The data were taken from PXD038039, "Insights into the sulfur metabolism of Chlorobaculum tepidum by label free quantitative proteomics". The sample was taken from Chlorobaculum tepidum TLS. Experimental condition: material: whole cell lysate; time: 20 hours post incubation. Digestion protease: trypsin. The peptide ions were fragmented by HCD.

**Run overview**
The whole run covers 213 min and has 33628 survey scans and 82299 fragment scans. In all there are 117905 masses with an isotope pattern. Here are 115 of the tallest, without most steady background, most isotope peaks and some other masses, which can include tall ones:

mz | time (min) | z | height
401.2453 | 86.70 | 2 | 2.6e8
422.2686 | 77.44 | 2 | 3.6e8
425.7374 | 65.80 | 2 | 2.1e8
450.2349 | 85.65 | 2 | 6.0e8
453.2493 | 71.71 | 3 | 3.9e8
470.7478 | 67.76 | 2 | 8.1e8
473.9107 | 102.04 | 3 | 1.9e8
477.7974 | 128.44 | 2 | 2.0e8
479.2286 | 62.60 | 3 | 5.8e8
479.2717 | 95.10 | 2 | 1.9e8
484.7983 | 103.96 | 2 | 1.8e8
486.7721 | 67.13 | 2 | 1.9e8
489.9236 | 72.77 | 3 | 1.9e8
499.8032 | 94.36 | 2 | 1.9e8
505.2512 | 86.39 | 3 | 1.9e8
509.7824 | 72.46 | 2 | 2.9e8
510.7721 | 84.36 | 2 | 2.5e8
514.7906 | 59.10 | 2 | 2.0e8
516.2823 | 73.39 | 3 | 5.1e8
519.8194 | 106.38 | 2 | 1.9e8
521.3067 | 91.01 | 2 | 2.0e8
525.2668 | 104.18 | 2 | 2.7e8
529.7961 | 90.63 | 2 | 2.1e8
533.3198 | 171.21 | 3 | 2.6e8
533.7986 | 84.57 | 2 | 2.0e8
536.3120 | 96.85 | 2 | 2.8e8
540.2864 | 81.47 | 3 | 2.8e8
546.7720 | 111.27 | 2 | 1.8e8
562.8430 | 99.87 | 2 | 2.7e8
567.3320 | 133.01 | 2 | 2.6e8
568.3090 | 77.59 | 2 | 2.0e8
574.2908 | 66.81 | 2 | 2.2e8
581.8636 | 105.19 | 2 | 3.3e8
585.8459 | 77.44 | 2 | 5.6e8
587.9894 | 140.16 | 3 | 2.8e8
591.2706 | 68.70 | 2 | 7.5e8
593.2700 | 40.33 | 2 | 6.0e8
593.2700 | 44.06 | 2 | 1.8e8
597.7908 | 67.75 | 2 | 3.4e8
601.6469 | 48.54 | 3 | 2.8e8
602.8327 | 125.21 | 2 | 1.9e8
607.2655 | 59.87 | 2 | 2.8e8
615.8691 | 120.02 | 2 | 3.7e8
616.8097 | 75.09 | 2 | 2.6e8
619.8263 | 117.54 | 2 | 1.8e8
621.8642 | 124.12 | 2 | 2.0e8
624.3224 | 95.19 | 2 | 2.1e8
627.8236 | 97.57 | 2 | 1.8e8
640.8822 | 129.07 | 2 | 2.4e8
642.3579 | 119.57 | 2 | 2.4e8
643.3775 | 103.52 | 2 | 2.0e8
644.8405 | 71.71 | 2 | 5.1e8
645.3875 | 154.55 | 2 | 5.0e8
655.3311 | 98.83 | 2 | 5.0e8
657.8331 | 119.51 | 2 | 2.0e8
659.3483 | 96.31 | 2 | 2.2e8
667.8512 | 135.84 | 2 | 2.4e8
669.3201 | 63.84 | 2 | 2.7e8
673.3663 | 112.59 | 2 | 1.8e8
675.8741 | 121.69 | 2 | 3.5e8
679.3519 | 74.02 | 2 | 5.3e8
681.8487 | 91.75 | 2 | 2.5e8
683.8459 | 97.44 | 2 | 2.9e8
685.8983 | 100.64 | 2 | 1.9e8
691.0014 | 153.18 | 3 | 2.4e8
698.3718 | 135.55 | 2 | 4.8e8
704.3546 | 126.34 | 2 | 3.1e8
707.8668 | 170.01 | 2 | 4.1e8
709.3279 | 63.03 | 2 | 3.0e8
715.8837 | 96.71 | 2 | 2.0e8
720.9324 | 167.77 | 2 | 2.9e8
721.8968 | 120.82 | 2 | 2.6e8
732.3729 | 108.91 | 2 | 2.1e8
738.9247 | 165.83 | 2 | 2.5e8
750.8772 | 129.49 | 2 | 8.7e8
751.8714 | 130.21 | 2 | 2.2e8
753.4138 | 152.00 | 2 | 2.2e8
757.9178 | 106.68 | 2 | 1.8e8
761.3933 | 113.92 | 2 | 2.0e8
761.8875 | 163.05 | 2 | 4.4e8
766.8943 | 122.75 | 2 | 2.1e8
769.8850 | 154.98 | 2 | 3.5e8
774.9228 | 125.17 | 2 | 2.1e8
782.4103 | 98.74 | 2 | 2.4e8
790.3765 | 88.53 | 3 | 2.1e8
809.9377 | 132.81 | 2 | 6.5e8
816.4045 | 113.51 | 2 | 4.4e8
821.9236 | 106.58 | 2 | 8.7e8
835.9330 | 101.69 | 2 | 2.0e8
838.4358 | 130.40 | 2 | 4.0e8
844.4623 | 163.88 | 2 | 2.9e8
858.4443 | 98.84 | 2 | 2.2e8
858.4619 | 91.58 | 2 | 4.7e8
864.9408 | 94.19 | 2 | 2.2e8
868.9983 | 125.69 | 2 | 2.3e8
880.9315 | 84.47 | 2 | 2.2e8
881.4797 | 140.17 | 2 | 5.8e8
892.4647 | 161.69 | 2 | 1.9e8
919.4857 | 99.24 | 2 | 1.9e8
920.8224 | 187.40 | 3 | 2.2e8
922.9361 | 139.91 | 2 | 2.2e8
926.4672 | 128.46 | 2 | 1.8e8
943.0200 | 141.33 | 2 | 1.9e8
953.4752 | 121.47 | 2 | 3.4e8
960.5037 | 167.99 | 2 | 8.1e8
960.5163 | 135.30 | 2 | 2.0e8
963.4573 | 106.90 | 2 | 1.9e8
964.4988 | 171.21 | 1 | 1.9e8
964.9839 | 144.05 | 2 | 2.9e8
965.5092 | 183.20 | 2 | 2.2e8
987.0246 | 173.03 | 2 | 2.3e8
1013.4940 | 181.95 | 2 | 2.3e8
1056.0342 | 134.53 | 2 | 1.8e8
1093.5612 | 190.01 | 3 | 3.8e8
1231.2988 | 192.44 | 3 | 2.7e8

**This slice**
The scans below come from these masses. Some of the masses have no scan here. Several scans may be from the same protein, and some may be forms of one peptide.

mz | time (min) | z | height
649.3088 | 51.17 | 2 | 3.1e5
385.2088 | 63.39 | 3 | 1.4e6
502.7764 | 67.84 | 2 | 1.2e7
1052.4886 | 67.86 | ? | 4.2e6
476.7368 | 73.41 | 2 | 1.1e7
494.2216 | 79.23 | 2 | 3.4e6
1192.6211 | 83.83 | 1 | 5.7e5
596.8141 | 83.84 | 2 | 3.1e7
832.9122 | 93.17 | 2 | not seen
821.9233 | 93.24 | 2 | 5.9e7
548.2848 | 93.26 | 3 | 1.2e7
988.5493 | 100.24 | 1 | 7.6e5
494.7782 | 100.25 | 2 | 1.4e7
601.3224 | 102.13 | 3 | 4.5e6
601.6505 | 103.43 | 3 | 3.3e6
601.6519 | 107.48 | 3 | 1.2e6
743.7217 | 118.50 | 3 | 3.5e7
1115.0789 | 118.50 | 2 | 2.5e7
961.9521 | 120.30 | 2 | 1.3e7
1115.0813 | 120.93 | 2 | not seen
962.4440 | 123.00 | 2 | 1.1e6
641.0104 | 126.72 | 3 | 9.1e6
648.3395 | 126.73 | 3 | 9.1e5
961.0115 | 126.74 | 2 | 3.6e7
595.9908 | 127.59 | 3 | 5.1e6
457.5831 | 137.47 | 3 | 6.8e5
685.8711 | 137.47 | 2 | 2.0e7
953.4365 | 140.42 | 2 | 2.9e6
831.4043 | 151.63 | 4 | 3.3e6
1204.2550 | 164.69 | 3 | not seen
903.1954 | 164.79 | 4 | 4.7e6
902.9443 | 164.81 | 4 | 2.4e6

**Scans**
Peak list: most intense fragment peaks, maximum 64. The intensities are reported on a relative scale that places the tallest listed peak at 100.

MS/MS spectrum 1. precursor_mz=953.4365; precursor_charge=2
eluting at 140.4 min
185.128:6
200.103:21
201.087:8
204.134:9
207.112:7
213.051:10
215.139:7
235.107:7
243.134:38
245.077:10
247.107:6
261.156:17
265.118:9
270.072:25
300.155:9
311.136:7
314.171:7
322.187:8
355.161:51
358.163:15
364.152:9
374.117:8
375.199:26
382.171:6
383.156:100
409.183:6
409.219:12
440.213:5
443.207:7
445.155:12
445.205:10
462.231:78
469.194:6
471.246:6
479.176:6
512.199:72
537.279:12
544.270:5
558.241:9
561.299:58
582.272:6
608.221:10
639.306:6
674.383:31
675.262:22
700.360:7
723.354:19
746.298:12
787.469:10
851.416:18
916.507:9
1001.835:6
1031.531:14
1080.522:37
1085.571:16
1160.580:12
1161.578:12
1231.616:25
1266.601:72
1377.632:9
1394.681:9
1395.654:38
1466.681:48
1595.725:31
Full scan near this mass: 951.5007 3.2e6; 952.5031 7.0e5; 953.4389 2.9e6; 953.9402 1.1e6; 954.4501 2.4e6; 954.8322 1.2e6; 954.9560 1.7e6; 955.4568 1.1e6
Assignment: DN[Ammonia-loss]GLEYAEDEIIVSNGGK (moderate)
Peak labels: 201.09 -> internal-AE, 204.13 -> y2, 207.11 -> internal-YA-28, 213.05 -> b2, 215.14 -> internal-LE-28, 235.11 -> internal-YA, 243.13 -> internal-LE, 245.08 -> internal-ED, 261.16 -> y3, 270.07 -> b3, 300.16 -> internal-GLE, 355.16 -> a4, 358.16 -> internal-DEI, 364.15 -> internal-EYA, 374.12 -> internal-EDE, 375.20 -> y4, 383.16 -> b4, 445.16 -> internal-AEDE, 445.21 -> y5-17, 462.23 -> y5, 471.25 -> internal-DEII, 479.18 -> internal-YAED, 512.20 -> b5, 544.27 -> y6-17, 561.30 -> y6, 674.38 -> y7, 675.26 -> b6, 746.30 -> b7, 787.47 -> y8, 916.51 -> y9, 1031.53 -> y10, 1160.58 -> y11, 1161.58 -> y11+i, 1231.62 -> y12, 1394.68 -> y13

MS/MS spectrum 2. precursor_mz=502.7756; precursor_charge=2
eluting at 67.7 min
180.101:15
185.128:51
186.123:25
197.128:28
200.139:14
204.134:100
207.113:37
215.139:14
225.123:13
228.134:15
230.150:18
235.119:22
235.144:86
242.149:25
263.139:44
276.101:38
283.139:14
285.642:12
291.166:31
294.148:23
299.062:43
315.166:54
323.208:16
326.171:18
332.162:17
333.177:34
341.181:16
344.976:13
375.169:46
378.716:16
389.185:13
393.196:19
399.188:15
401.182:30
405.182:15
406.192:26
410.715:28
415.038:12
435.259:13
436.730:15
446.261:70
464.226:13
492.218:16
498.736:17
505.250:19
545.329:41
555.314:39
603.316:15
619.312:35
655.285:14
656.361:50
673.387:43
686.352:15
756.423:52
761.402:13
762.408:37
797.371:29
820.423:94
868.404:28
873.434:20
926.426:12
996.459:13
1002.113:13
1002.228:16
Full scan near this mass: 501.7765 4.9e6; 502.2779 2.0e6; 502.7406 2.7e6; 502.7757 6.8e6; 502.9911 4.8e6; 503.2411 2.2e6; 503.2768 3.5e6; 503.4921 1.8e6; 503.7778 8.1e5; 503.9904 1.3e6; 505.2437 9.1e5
Assignment: ALM[Oxidation]QVIEGK (very strong)
Peak labels: 185.13 -> b2, 186.12 -> y2-18, 204.13 -> y2, 315.17 -> y3-18, 332.16 -> b3, 333.18 -> y3, 375.17 -> internal-M[Oxidation]QV, 378.72 -> y7-64^2, 389.19 -> internal-LM[Oxidation]Q, 410.72 -> y7^2, 446.26 -> y4, 545.33 -> y5, 656.36 -> y6-17, 673.39 -> y6, 756.42 -> y7-64, 820.42 -> y7

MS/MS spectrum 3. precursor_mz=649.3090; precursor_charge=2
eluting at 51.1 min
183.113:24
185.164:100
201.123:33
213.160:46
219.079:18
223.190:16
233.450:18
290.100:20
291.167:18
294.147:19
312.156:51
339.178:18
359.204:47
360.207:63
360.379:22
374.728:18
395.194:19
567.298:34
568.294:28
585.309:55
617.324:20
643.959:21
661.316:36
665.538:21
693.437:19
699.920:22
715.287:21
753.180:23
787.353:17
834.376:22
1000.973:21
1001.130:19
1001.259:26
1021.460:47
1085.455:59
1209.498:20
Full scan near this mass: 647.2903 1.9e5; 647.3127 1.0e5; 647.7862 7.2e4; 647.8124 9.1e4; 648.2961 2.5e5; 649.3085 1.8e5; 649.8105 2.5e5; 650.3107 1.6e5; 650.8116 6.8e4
Assignment: VLSM[Oxidation]QESQTMK (very weak); alternatively VLSMQESQTM[Oxidation]K (very weak)
These differ only in where the modification sits.
Peak labels (first sequence): 185.16 -> a2, 213.16 -> b2, 834.38 -> y7-17, 1021.46 -> y9-64, 1085.46 -> y9

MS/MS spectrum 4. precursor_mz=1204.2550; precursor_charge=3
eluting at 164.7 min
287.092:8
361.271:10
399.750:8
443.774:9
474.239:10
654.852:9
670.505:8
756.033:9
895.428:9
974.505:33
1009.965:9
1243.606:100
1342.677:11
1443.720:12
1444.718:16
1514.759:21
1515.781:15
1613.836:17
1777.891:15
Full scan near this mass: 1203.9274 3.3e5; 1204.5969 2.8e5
Assignment: VMKDSTDVAEYLLTEHYVATVPGDAFGAPENLR selected as M+2 (weak)
Peak labels: 474.24 -> b4, 974.51 -> y9, 1243.61 -> y12, 1342.68 -> y13, 1443.72 -> y14, 1444.72 -> y14+i, 1514.76 -> y15, 1613.84 -> y16

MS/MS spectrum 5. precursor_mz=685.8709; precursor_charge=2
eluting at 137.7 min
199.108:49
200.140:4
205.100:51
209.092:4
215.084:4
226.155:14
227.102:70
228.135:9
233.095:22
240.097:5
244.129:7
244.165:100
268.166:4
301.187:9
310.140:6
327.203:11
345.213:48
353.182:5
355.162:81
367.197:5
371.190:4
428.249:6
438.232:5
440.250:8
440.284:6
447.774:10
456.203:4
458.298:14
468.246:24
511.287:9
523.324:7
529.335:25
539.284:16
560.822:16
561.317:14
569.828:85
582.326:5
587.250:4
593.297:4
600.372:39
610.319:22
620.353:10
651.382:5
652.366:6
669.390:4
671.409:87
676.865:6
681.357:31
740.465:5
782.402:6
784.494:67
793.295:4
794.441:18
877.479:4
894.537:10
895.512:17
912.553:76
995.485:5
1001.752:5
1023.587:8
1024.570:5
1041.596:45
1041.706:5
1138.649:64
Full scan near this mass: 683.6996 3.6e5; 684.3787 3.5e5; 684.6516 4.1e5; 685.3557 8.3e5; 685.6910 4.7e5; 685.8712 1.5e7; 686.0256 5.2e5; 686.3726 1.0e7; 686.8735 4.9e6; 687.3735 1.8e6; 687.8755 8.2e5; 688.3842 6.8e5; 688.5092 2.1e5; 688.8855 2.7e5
Assignment: MTPEQLAAAITPK (very strong)
Peak labels: 199.11 -> internal-TP, 205.10 -> a2, 209.09 -> internal-PE-18, 215.08 -> b2-18, 226.16 -> y2-18, 227.10 -> internal-PE, 233.10 -> b2, 244.17 -> y2, 327.20 -> y3-18, 345.21 -> y3, 353.18 -> internal-EQL-18, 355.16 -> internal-PEQ, 371.19 -> internal-EQL, 440.28 -> y4-18, 447.77 -> y9-18^2, 458.30 -> y4, 468.25 -> internal-PEQL, 529.34 -> y5, 539.28 -> internal-PEQLA, 560.82 -> y11-18^2, 561.32 -> y11-17^2, 569.83 -> y11^2, 587.25 -> b5, 600.37 -> y6, 610.32 -> internal-PEQLAA, 620.35 -> y12^2, 671.41 -> y7, 676.87 -> parent-18^2, 784.49 -> y8, 894.54 -> y9-18, 912.55 -> y9, 1023.59 -> y10-18, 1024.57 -> y10-17, 1041.60 -> y10, 1138.65 -> y11

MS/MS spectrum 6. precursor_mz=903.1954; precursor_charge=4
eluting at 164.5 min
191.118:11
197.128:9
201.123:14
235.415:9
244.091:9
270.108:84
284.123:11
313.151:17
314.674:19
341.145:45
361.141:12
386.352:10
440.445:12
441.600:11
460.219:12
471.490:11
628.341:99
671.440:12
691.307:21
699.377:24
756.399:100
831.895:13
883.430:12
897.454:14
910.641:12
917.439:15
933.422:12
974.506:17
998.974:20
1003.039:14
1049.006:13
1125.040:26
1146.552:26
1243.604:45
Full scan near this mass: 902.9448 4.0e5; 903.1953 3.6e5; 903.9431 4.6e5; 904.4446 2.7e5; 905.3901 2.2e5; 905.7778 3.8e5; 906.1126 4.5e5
Assignment: VMKDSTDVAEYLLTEHYVATVPGDAFGAPENLR selected as M+1 (weak)
Peak labels: 197.13 -> internal-VP, 201.12 -> internal-TV, 244.09 -> internal-EN, 270.11 -> internal-PGD, 314.67 -> y5^2, 341.15 -> internal-PEN, 628.34 -> y5, 699.38 -> y6, 756.40 -> y7, 974.51 -> y9, 1125.04 -> b20-18^2, 1146.55 -> y11, 1243.60 -> y12

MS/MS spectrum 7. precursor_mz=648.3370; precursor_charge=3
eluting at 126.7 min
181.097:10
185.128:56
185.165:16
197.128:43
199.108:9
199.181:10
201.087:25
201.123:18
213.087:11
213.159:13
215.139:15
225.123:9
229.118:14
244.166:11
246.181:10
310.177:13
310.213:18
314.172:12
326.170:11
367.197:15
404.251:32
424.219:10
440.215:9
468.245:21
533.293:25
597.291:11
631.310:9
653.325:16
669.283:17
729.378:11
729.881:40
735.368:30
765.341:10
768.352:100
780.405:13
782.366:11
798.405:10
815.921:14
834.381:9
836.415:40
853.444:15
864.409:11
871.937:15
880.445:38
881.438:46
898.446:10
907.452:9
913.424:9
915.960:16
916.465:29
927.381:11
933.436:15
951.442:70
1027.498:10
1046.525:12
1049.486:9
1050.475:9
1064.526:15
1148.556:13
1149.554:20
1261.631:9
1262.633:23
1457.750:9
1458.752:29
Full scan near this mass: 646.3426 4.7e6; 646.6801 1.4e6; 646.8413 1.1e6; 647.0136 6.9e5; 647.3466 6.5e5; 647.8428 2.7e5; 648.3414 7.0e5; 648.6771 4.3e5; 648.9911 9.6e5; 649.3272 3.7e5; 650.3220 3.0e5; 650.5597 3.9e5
Assignment: LAEATPVIVETSIETGYK and a sodium ion in place of a proton (+21.982 Da), position not fixed by the fragments (strong)
Peak labels: 185.13 -> b2, 310.18 -> y2, 310.21 -> internal-PVI, 314.17 -> b3, 367.20 -> y3, 468.25 -> y4, 597.29 -> y5, 631.31 -> y11^2, 729.38 -> y13^2, 880.45 -> y8-18, 898.45 -> y8, 1049.49 -> y9, 1148.56 -> y10, 1261.63 -> y11, 1457.75 -> y13

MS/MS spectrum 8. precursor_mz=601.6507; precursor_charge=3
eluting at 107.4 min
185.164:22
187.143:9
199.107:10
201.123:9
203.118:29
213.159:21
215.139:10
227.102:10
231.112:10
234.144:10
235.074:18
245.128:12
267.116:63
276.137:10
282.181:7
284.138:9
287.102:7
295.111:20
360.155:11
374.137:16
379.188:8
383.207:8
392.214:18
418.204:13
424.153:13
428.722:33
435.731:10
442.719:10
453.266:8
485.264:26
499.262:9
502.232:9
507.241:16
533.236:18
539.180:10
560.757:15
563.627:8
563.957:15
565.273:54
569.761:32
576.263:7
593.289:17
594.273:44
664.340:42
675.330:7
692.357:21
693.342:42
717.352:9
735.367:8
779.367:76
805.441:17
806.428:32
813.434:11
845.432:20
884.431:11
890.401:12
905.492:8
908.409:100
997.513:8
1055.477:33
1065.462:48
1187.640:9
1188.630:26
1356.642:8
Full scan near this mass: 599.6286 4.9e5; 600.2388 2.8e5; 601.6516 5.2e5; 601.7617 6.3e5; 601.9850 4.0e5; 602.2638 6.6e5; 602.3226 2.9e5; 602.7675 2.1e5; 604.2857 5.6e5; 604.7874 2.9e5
Assignment: IPEM[Oxidation]KPWVIVSN[Deamidated]GTSK (strong)
Peak labels: 234.14 -> y2, 392.21 -> y4, 499.26 -> b8^2, 507.24 -> y5, 563.96 -> y15^3, 576.26 -> y6-18, 594.27 -> y6, 675.33 -> y7-18, 693.34 -> y7, 806.43 -> y8, 813.43 -> y15-64^2, 845.43 -> y15^2, 905.49 -> y9, 997.51 -> b8, 1188.63 -> y11

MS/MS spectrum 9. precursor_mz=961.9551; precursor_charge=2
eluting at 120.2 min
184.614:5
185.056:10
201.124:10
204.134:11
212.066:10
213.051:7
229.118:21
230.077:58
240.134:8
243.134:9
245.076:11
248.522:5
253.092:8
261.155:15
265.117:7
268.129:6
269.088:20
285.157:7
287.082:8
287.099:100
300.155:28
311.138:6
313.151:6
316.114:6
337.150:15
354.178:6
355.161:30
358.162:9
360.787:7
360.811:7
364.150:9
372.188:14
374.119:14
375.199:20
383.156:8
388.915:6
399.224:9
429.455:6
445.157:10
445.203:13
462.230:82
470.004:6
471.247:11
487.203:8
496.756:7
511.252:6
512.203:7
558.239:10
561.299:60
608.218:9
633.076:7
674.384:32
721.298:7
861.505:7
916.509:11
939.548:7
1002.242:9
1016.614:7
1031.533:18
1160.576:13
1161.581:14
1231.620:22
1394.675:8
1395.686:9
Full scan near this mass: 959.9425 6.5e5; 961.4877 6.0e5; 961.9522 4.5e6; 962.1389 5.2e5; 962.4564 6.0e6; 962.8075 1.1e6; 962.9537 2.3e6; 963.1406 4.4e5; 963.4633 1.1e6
Assignment: DNGLEYAEDEIIVSNGGK (very strong)
Peak labels: 204.13 -> y2, 212.07 -> b2-18, 213.05 -> b2-17, 230.08 -> b2, 243.13 -> internal-LE, 245.08 -> internal-ED, 261.16 -> y3, 269.09 -> b3-18, 285.16 -> internal-NGL, 287.10 -> b3, 300.16 -> internal-GLE, 316.11 -> internal-AED, 358.16 -> internal-DEI, 364.15 -> internal-EYA, 374.12 -> internal-EDE, 375.20 -> y4, 383.16 -> b4-17, 445.16 -> internal-AEDE, 445.20 -> y5-17, 462.23 -> y5, 471.25 -> internal-DEII, 487.20 -> internal-EDEI, 512.20 -> b5-17, 561.30 -> y6, 674.38 -> y7, 916.51 -> y9, 1031.53 -> y10, 1160.58 -> y11, 1161.58 -> y11+i, 1231.62 -> y12, 1394.68 -> y13, 1395.69 -> y13+i

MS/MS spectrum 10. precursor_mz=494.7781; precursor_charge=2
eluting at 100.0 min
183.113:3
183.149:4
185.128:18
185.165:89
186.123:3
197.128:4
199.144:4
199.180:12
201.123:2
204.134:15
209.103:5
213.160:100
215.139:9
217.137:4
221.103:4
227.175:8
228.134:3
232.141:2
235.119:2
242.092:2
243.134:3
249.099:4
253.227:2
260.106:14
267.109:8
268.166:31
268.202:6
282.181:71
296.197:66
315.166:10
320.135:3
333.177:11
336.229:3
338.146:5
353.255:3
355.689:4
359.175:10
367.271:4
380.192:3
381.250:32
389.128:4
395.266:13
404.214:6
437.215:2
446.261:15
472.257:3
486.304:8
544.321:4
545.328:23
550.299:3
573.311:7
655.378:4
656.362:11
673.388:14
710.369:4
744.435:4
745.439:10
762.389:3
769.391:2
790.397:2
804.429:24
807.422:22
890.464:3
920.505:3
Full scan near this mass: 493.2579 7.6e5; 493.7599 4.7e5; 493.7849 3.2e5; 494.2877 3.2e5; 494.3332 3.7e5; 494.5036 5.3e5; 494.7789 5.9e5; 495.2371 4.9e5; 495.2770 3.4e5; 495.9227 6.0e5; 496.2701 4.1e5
Against scan 2, the neutral mass is about 16.00 Da lighter. The peaks in common include scan 2's b2, y2, y3, y4, y5 and y6. Moved by the same mass: scan 2's y7 to 804.43.
Assignment: ALMQVIEGK (very strong)
Peak labels: 185.13 -> b2, 186.12 -> y2-18, 204.13 -> y2, 315.17 -> y3-18, 333.18 -> y3, 446.26 -> y4, 545.33 -> y5, 655.38 -> y6-18, 656.36 -> y6-17, 673.39 -> y6, 804.43 -> y7

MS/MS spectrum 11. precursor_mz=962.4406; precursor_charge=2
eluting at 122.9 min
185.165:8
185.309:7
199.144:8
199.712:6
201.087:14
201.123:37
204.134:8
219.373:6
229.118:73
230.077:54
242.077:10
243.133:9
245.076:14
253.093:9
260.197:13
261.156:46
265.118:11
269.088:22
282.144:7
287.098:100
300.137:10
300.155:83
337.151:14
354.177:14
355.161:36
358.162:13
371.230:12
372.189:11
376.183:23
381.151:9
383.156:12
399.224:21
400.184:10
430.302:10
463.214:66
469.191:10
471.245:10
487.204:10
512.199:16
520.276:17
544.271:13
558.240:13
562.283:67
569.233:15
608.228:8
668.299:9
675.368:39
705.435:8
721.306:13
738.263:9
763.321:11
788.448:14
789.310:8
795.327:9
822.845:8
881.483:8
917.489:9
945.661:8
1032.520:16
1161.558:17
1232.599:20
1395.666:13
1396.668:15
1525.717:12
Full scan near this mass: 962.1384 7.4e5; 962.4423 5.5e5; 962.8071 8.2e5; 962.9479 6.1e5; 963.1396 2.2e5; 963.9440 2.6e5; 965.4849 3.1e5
Against scan 9, this peptide measures about 0.97 Da heavier. Shared peaks include that scan's b2, b3, y2 and y3. Moved by the same mass: that scan's y6 to 562.28, y7 to 675.37, y9 to 917.49, y10 to 1032.52, y11 to 1161.56.
Assignment: DNGLEYAEDEIIVSN[Deamidated]GGK (very strong)
Peak labels: 201.09 -> internal-AE, 204.13 -> y2, 230.08 -> b2, 243.13 -> internal-LE, 245.08 -> internal-ED, 261.16 -> y3, 269.09 -> b3-18, 282.14 -> internal-GLE-18, 287.10 -> b3, 300.16 -> internal-GLE, 358.16 -> internal-DEI, 372.19 -> a4, 376.18 -> y4, 383.16 -> b4-17, 400.18 -> b4, 463.21 -> y5, 471.25 -> internal-DEII, 487.20 -> internal-EDEI, 512.20 -> b5-17, 544.27 -> y6-18, 562.28 -> y6, 675.37 -> y7, 763.32 -> b7, 788.45 -> y8, 917.49 -> y9, 1032.52 -> y10, 1161.56 -> y11, 1232.60 -> y12, 1395.67 -> y13, 1396.67 -> y13+i

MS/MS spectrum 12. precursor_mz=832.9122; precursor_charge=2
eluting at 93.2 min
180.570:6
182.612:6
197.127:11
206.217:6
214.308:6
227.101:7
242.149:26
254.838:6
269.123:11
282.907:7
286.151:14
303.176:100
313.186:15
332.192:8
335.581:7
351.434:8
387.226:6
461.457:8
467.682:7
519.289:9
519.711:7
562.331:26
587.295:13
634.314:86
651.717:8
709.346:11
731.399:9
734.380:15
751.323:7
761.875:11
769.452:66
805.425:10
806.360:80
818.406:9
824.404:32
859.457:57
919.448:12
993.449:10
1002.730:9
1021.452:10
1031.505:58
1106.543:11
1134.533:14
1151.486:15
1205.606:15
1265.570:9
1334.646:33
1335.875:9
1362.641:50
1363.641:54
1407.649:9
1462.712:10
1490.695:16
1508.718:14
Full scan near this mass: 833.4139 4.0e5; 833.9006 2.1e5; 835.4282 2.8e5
Assignment: AAVAALDGDQSIVEQR plus a sodium ion in place of a proton (+21.982 Da), site not determined (strong)
Peak labels: 242.15 -> b3, 286.15 -> y2-17, 303.18 -> y2, 313.19 -> b4, 634.31 -> b7, 731.40 -> y6, 761.88 -> y14^2, 806.36 -> b9, 859.46 -> y7, 993.45 -> a11, 1021.45 -> b11, 1031.51 -> y9, 1106.54 -> a12, 1134.53 -> b12, 1151.49 -> y10-17, 1334.65 -> a14, 1362.64 -> b14, 1363.64 -> b14+i, 1462.71 -> a15, 1490.70 -> b15

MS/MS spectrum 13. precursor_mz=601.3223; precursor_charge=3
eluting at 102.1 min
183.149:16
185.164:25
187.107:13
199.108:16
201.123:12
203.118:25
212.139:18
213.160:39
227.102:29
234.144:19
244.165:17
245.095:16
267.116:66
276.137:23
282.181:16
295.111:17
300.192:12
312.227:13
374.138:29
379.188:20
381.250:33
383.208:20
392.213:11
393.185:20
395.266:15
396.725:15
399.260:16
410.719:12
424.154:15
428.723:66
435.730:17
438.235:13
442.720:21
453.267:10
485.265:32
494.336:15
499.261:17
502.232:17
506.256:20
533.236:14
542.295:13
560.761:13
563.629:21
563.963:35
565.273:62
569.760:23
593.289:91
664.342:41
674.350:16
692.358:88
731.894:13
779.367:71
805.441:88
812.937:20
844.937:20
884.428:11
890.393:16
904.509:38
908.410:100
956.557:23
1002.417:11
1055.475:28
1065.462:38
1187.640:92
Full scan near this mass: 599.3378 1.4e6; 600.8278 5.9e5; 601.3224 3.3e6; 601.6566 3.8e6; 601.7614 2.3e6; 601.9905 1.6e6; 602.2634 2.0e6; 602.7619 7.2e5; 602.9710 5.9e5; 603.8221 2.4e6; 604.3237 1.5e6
Against scan 8, the neutral mass is about 0.99 Da lighter. Shared peaks include that scan's b8^2, y2 and y4. Shifted by that mass: that scan's y5 to 506.26, y6 to 593.29, y7 to 692.36, y8 to 805.44, y9 to 904.51.
Assignment: IPEM[Oxidation]KPWVIVSNGTSK (very strong)
Peak labels: 183.15 -> a2, 234.14 -> y2, 282.18 -> internal-IVS-18, 300.19 -> internal-IVS, 312.23 -> internal-VIV, 374.14 -> internal-PEM[Oxidation], 383.21 -> internal-PWV, 392.21 -> y4, 399.26 -> internal-VIVS, 499.26 -> b8^2, 502.23 -> internal-PEM[Oxidation]K, 506.26 -> y5, 563.63 -> y15^3, 563.96 -> y15^3+i, 593.29 -> y6, 674.35 -> y7-18, 692.36 -> y7, 731.89 -> y13^2, 805.44 -> y8, 812.94 -> y15-64^2, 844.94 -> y15^2, 904.51 -> y9, 1187.64 -> y11
Looks chimeric with: M[Oxidation]FEDVFNER, charge 2, m/z 601.76; its peaks: 295.11 -> b2, 424.15 -> b3, 565.27 -> y4, 664.34 -> y5, 779.37 -> y6, 908.41 -> y7, 1055.48 -> y8

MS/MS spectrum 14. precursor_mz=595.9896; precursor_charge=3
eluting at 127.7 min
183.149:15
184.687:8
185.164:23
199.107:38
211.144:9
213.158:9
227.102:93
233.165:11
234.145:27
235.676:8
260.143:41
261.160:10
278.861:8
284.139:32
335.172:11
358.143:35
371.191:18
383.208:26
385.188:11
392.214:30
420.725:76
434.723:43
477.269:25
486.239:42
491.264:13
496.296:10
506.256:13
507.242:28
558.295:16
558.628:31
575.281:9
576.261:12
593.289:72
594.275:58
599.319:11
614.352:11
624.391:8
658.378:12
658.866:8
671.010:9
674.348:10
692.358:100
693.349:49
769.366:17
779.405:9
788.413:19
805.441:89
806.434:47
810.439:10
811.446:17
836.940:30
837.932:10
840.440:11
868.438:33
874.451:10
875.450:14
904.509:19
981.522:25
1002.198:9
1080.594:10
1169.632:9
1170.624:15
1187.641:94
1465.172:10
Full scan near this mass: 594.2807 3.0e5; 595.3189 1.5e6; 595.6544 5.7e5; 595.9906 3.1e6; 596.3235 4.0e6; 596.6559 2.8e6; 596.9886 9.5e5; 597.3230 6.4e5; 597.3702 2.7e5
Compared with scan 13, the neutral mass is about 16.00 Da lighter. The peaks in common include scan 13's y2, y4, y5, y6, y7, y8, y9 and y11. Shifted by that mass, divided by the ion's charge: scan 13's b8^2 to 491.26, y15^2 to 836.94, y15^3 to 558.30.
Assignment: IPEMKPWVIVSNGTSK (very strong)
Peak labels: 183.15 -> a2, 211.14 -> b2, 234.15 -> y2, 358.14 -> internal-PEM, 383.21 -> internal-PWV, 392.21 -> y4, 486.24 -> internal-PEMK, 491.26 -> b8^2, 506.26 -> y5, 558.30 -> y15^3, 558.63 -> y15^3+i, 575.28 -> y6-18, 576.26 -> y6-17, 593.29 -> y6, 599.32 -> b5, 674.35 -> y7-18, 692.36 -> y7, 769.37 -> internal-PEMKPW, 779.41 -> y14-18^2, 788.41 -> y14^2, 805.44 -> y8, 836.94 -> y15^2, 904.51 -> y9, 981.52 -> b8, 1169.63 -> y11-18, 1170.62 -> y11-17, 1187.64 -> y11

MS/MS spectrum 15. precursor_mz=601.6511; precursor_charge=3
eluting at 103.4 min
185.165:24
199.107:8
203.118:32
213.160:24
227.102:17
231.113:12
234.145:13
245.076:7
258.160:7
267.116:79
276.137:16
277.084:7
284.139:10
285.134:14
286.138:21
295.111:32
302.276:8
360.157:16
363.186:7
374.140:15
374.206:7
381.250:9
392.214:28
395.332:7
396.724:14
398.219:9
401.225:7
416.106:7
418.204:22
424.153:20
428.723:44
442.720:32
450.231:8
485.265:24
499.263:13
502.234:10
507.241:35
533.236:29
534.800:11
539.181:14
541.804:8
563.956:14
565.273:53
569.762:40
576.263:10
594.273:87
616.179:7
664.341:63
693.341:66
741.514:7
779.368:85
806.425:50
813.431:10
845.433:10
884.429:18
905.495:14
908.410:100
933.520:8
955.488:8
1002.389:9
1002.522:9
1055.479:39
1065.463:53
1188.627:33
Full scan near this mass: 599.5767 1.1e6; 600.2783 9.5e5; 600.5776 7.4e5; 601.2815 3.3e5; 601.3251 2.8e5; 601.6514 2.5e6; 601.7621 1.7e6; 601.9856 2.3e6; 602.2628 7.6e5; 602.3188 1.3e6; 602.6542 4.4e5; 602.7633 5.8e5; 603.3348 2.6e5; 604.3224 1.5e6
The same precursor as scan 8, but 4 min earlier. The peaks in common include that scan's y5, y6, y7, y8, y9, y11, y15^2 and y15^3.
Assignment: IPEM[Oxidation]KPWVIVSN[Deamidated]GTSK (strong)
Peak labels: 234.15 -> y2, 374.14 -> internal-PEM[Oxidation], 374.21 -> y4-18, 392.21 -> y4, 499.26 -> b8^2, 502.23 -> internal-PEM[Oxidation]K, 507.24 -> y5, 563.96 -> y15^3, 576.26 -> y6-18, 594.27 -> y6, 693.34 -> y7, 806.43 -> y8, 813.43 -> y15-64^2, 845.43 -> y15^2, 905.50 -> y9, 933.52 -> b8-64, 1188.63 -> y11

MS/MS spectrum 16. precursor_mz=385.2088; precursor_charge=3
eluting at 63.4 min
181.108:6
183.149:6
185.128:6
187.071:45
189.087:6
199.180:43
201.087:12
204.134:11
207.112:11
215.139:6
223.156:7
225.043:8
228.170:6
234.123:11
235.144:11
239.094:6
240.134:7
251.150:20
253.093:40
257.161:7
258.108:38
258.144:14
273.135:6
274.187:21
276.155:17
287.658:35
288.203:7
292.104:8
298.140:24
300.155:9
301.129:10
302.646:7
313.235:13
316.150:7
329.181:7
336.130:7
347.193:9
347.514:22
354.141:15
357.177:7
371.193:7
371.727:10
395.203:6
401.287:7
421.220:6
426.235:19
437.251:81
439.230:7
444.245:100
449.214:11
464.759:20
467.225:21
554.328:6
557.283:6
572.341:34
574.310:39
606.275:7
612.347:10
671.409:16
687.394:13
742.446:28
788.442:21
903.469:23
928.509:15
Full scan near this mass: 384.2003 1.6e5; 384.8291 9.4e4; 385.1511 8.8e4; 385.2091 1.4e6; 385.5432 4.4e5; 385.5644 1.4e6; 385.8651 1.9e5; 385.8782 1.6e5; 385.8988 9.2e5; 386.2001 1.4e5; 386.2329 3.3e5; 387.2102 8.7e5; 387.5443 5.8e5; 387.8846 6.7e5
Assignment: IHDTLHYVR (very strong)
Peak labels: 223.16 -> a2, 251.15 -> b2, 257.16 -> y2-17, 274.19 -> y2, 287.66 -> y4^2, 336.13 -> internal-HDT-18, 347.51 -> y8^3, 354.14 -> internal-HDT, 437.25 -> y3, 439.23 -> a4, 449.21 -> b4-18, 467.23 -> b4, 557.28 -> y4-17, 574.31 -> y4, 687.39 -> y5, 788.44 -> y6, 903.47 -> y7
Looks chimeric with: LLGEAVKPAEK, charge 3, m/z 385.56; its peaks: 276.16 -> y2, 347.19 -> y3, 444.25 -> y4, 572.34 -> y5, 671.41 -> y6, 742.45 -> y7, 928.51 -> y9

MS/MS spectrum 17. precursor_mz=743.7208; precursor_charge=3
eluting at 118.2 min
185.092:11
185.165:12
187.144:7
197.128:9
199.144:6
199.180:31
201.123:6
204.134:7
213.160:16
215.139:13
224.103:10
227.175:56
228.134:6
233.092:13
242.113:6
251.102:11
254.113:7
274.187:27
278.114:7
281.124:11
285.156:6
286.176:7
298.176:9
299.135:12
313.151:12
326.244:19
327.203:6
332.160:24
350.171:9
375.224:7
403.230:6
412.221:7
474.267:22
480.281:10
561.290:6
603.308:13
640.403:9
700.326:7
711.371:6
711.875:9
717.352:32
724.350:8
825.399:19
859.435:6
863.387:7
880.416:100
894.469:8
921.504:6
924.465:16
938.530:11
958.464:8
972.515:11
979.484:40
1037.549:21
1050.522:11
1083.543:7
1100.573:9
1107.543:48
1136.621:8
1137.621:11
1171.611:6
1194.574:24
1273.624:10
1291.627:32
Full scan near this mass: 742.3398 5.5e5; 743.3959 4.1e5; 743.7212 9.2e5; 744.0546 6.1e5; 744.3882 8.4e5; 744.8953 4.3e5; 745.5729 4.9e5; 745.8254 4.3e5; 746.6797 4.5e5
Assignment: ILVLNSPSNPSGAVYNEAEVR (very strong)
Peak labels: 185.09 -> internal-SP, 185.17 -> internal-LV-28, 199.18 -> a2, 213.16 -> internal-LV, 224.10 -> internal-PSG-18, 227.18 -> b2, 228.13 -> internal-LN, 242.11 -> internal-PSG, 274.19 -> y2, 278.11 -> internal-YN, 281.12 -> internal-NSP-18, 299.14 -> internal-NSP, 313.15 -> internal-PSGA, 326.24 -> b3, 327.20 -> internal-VLN, 350.17 -> y6-18^2, 403.23 -> y3, 412.22 -> internal-LNSP, 474.27 -> y4, 603.31 -> y5, 640.40 -> b6, 700.33 -> y6-17, 717.35 -> y6, 863.39 -> y7-17, 880.42 -> y7, 921.50 -> b9-17, 938.53 -> b9, 979.48 -> y8, 1050.52 -> y9, 1107.54 -> y10, 1194.57 -> y11, 1273.62 -> y12-18, 1291.63 -> y12
Looks chimeric with: YSVVLVTYGEVEK, charge 2, m/z 743.39; its peaks: 251.10 -> b2, 375.22 -> y3, 561.29 -> y5, 724.35 -> y6, 825.40 -> y7, 924.47 -> y8, 1037.55 -> y9, 1136.62 -> y10

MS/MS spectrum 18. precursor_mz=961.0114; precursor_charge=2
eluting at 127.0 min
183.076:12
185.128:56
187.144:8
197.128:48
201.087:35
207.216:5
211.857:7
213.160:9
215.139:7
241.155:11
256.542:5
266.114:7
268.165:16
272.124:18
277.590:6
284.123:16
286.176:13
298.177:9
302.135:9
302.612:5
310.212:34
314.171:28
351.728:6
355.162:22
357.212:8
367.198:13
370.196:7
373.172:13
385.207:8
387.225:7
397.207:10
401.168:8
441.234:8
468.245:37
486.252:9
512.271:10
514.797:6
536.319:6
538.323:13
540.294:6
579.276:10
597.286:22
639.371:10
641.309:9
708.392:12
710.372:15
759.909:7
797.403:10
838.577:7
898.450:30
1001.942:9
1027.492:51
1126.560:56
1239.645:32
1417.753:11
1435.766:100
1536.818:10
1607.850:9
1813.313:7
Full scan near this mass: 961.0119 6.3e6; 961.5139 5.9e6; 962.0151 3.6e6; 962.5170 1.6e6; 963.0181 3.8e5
Relative to scan 7, this peptide measures about 21.98 Da lighter. Shared peaks include that scan's b2, b3, y3, y4, y5 and y8. Shifted by that mass: scan 7's y9 to 1027.49, y10 to 1126.56, y11 to 1239.65, y13 to 1435.77.
Assignment: LAEATPVIVETSIETGYK (very strong)
Peak labels: 183.08 -> internal-AE-18, 185.13 -> b2, 197.13 -> internal-PV, 201.09 -> internal-AE, 213.16 -> internal-VI, 272.12 -> internal-AEA, 284.12 -> internal-EAT-18, 286.18 -> a3, 298.18 -> internal-TPV, 302.14 -> internal-EAT, 310.21 -> internal-PVI, 314.17 -> b3, 357.21 -> a4, 367.20 -> y3, 373.17 -> internal-AEAT, 385.21 -> b4, 468.25 -> y4, 486.25 -> b5, 538.32 -> internal-PVIVE, 579.28 -> y5-18, 597.29 -> y5, 639.37 -> internal-PVIVET, 710.37 -> y6, 759.91 -> y14-18^2, 797.40 -> y7, 898.45 -> y8, 1027.49 -> y9, 1126.56 -> y10, 1239.65 -> y11, 1417.75 -> y13-18, 1435.77 -> y13, 1536.82 -> y14, 1607.85 -> y15

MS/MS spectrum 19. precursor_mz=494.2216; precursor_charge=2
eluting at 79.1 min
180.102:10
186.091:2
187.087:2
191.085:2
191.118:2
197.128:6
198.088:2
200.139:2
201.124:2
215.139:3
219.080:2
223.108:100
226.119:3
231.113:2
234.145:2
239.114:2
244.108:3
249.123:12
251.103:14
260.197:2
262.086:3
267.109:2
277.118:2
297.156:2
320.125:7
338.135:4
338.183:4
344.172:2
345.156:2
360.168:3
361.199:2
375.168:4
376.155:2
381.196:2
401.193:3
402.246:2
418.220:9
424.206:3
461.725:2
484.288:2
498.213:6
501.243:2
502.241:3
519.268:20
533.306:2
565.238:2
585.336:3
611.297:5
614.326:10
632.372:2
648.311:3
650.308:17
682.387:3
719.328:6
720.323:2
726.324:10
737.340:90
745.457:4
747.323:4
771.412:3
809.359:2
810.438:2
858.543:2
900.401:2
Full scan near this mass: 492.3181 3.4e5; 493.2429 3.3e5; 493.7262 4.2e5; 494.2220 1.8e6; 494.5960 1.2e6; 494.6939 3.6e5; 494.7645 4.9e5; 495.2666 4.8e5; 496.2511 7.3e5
Assignment: SYSMTGWR (very strong)
Peak labels: 191.09 -> internal-SM-28, 219.08 -> internal-SM, 223.11 -> a2, 244.11 -> internal-GW, 251.10 -> b2, 320.13 -> b3-18, 338.14 -> b3, 344.17 -> y2-17, 345.16 -> internal-TGW, 360.17 -> y6-18^2, 361.20 -> y2, 401.19 -> y3-17, 418.22 -> y3, 502.24 -> y4-17, 519.27 -> y4, 650.31 -> y5, 719.33 -> y6-18, 737.34 -> y6, 900.40 -> y7
Looks chimeric with: KLLVTTVGR, charge 2, m/z 493.82; its peaks: 533.31 -> y5, 632.37 -> y6, 745.46 -> y7, 858.54 -> y8

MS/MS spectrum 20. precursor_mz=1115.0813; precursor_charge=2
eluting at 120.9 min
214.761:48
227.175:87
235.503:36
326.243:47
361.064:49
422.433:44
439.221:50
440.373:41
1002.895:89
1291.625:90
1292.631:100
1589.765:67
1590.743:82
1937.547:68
The same neutral mass as scan 17, in a different charge state, but 3 min later. The peaks in common include that scan's b2, b3 and y12.
Assignment: ILVLNSPSNPSGAVYNEAEVR (weak)
Peak labels: 227.18 -> b2, 326.24 -> b3, 1291.63 -> y12, 1292.63 -> y12+i, 1589.77 -> y15

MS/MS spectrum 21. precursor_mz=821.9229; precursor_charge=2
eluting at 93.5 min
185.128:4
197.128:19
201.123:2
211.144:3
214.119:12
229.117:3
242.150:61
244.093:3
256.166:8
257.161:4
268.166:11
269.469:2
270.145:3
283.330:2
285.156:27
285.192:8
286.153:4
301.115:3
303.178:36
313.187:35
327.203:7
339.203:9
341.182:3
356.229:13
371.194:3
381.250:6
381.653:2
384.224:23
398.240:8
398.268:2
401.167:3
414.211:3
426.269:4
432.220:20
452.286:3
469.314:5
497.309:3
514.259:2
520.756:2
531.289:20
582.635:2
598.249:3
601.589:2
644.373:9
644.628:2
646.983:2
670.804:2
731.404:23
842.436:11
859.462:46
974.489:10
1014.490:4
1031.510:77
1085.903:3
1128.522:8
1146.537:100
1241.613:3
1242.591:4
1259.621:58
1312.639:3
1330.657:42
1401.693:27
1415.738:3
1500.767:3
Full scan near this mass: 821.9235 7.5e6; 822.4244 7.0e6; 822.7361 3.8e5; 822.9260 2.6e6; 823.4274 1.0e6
Against scan 12, the neutral mass is about 21.98 Da lighter. Recurring here: scan 12's b3, b4, y2, y6, y7 and y9.
Assignment: AAVAALDGDQSIVEQR (very strong)
Peak labels: 185.13 -> internal-AL, 201.12 -> internal-SI, 229.12 -> internal-LD, 242.15 -> b3, 244.09 -> internal-DQ, 256.17 -> internal-AAL, 285.19 -> a4, 286.15 -> y2-17, 301.12 -> internal-GDQ, 303.18 -> y2, 313.19 -> b4, 356.23 -> a5, 371.19 -> internal-AALD, 384.22 -> b5, 401.17 -> internal-LDGD, 414.21 -> y3-18, 432.22 -> y3, 469.31 -> a6, 497.31 -> b6, 514.26 -> y4-17, 531.29 -> y4, 644.37 -> y5, 731.40 -> y6, 842.44 -> y7-17, 859.46 -> y7, 974.49 -> y8, 1014.49 -> y9-17, 1031.51 -> y9, 1128.52 -> y10-18, 1146.54 -> y10, 1241.61 -> y11-18, 1242.59 -> y11-17, 1259.62 -> y11, 1312.64 -> y12-18, 1330.66 -> y12, 1401.69 -> y13, 1500.77 -> y14

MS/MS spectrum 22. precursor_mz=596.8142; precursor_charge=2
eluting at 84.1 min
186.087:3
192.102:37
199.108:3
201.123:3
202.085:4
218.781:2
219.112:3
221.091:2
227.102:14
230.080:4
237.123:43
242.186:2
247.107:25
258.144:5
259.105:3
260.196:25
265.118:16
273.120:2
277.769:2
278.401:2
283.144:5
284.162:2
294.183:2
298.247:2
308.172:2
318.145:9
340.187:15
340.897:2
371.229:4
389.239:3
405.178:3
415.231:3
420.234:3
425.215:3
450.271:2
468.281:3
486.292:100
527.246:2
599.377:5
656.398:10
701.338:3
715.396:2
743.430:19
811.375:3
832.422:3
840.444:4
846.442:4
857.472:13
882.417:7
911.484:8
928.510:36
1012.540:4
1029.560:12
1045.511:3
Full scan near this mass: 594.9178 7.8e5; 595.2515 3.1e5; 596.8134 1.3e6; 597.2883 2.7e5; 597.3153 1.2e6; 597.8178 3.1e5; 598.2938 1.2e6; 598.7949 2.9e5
Assignment: YTANSGIPELK (very strong)
Peak labels: 186.09 -> internal-AN, 199.11 -> internal-PE-28, 227.10 -> internal-PE, 237.12 -> a2, 242.19 -> y2-18, 247.11 -> b2-18, 258.14 -> internal-SGI, 259.11 -> internal-NSG, 260.20 -> y2, 265.12 -> b2, 273.12 -> internal-ANS, 318.15 -> b3-18, 340.19 -> internal-IPE, 371.23 -> y3-18, 389.24 -> y3, 420.23 -> y8-18^2, 468.28 -> y4-18, 486.29 -> y4, 599.38 -> y5, 656.40 -> y6, 743.43 -> y7, 840.44 -> y8-17, 857.47 -> y8, 911.48 -> y9-17, 928.51 -> y9, 1012.54 -> y10-17, 1029.56 -> y10

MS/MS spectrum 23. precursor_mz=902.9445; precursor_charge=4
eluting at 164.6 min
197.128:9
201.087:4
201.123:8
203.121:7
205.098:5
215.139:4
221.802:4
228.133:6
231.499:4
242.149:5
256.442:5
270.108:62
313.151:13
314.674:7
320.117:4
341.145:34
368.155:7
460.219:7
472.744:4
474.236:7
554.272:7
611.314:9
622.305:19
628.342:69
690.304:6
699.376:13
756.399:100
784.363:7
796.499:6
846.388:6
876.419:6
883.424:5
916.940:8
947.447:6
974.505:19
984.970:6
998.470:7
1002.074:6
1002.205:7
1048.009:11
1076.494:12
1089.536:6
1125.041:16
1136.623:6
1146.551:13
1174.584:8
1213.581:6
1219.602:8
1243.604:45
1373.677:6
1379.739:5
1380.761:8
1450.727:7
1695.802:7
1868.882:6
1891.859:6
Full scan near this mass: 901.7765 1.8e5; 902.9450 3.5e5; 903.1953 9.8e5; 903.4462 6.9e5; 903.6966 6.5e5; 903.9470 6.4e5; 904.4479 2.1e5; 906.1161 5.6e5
Assignment: VMKDSTDVAEYLLTEHYVATVPGDAFGAPENLR (strong)
Peak labels: 197.13 -> internal-VP, 201.09 -> internal-AE, 201.12 -> internal-TV, 203.12 -> a2, 205.10 -> internal-FG, 215.14 -> internal-LT, 228.13 -> internal-NL, 270.11 -> internal-PGD, 314.67 -> y5^2, 341.15 -> internal-PEN, 368.16 -> internal-TEH, 474.24 -> b4, 611.31 -> y5-17, 622.31 -> y12^2, 628.34 -> y5, 699.38 -> y6, 756.40 -> y7, 876.42 -> b8, 916.94 -> b16^2, 947.45 -> b9, 974.51 -> y9, 998.47 -> b17^2, 1048.01 -> b18^2, 1076.49 -> b10, 1089.54 -> y10, 1125.04 -> b20-18^2, 1146.55 -> y11, 1174.58 -> b21-18^2, 1243.60 -> y12, 1695.80 -> b15

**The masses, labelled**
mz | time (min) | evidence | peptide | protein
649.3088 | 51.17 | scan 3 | VLSM[Oxidation]QESQTMK (only a guess) | CT0966, if the peptide is right
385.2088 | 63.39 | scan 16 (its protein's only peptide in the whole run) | IHDTLHYVR | DUF1648 domain-containing protein (Q8KD20) (rests on one peptide)
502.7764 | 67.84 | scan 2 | ALM[Oxidation]QVIEGK | CT0966
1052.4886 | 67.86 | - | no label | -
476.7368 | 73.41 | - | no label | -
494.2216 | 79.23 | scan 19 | SYSMTGWR | CT0966
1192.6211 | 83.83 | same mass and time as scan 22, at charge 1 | YTANSGIPELK | CT0966
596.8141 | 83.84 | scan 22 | YTANSGIPELK | CT0966
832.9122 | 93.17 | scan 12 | AAVAALDGDQSIVEQR + a sodium ion in place of a proton (+21.982 Da) (site open) | CT0966
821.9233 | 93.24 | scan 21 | AAVAALDGDQSIVEQR | CT0966
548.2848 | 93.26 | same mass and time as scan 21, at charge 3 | AAVAALDGDQSIVEQR | CT0966
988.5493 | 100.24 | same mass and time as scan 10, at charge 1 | ALMQVIEGK | CT0966
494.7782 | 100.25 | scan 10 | ALMQVIEGK | CT0966
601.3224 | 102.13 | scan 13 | IPEM[Oxidation]KPWVIVSNGTSK | CT0966
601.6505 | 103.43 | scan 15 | IPEM[Oxidation]KPWVIVSN[Deamidated]GTSK | CT0966
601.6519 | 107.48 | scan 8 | IPEM[Oxidation]KPWVIVSN[Deamidated]GTSK | CT0966
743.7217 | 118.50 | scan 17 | ILVLNSPSNPSGAVYNEAEVR | CT0966
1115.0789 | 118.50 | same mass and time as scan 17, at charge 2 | ILVLNSPSNPSGAVYNEAEVR | CT0966
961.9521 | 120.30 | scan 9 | DNGLEYAEDEIIVSNGGK | CT0966
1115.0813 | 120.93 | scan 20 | ILVLNSPSNPSGAVYNEAEVR (uncertain) | CT0966, if the peptide is right
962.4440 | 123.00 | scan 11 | DNGLEYAEDEIIVSN[Deamidated]GGK | CT0966
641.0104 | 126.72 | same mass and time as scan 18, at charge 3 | LAEATPVIVETSIETGYK | CT0966
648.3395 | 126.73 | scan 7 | LAEATPVIVETSIETGYK with a sodium ion in place of a proton (+21.982 Da) (unlocalised) | CT0966
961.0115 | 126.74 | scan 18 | LAEATPVIVETSIETGYK | CT0966
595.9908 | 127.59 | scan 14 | IPEMKPWVIVSNGTSK | CT0966
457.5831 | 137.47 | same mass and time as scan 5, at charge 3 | MTPEQLAAAITPK | CT0966
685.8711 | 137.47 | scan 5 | MTPEQLAAAITPK | CT0966
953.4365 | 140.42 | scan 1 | DN[Ammonia-loss]GLEYAEDEIIVSNGGK (uncertain) | CT0966, if the peptide is right
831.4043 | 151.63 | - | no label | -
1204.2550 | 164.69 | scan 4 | VMKDSTDVAEYLLTEHYVATVPGDAFGAPENLR selected as M+2 (uncertain) | CT0966, if the peptide is right
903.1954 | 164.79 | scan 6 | VMKDSTDVAEYLLTEHYVATVPGDAFGAPENLR selected as M+1 (uncertain) | CT0966, if the peptide is right
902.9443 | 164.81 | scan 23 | VMKDSTDVAEYLLTEHYVATVPGDAFGAPENLR | CT0966

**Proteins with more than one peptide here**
- Scans 2, 5, 7, 8, 9, 10, 11, 12, 13, 14, 15, 17, 18, 19, 21, 22 and 23: 10 peptides of Aspartate/prephenate aminotransferase (CT0966, Q8KDS8). These scans cover residues 70-80, 90-107, 140-170, 173-202, 228-251, 283-298 and 346-378 of its 400 residues. Scans 1, 3, 4, 6 and 20 may belong here too.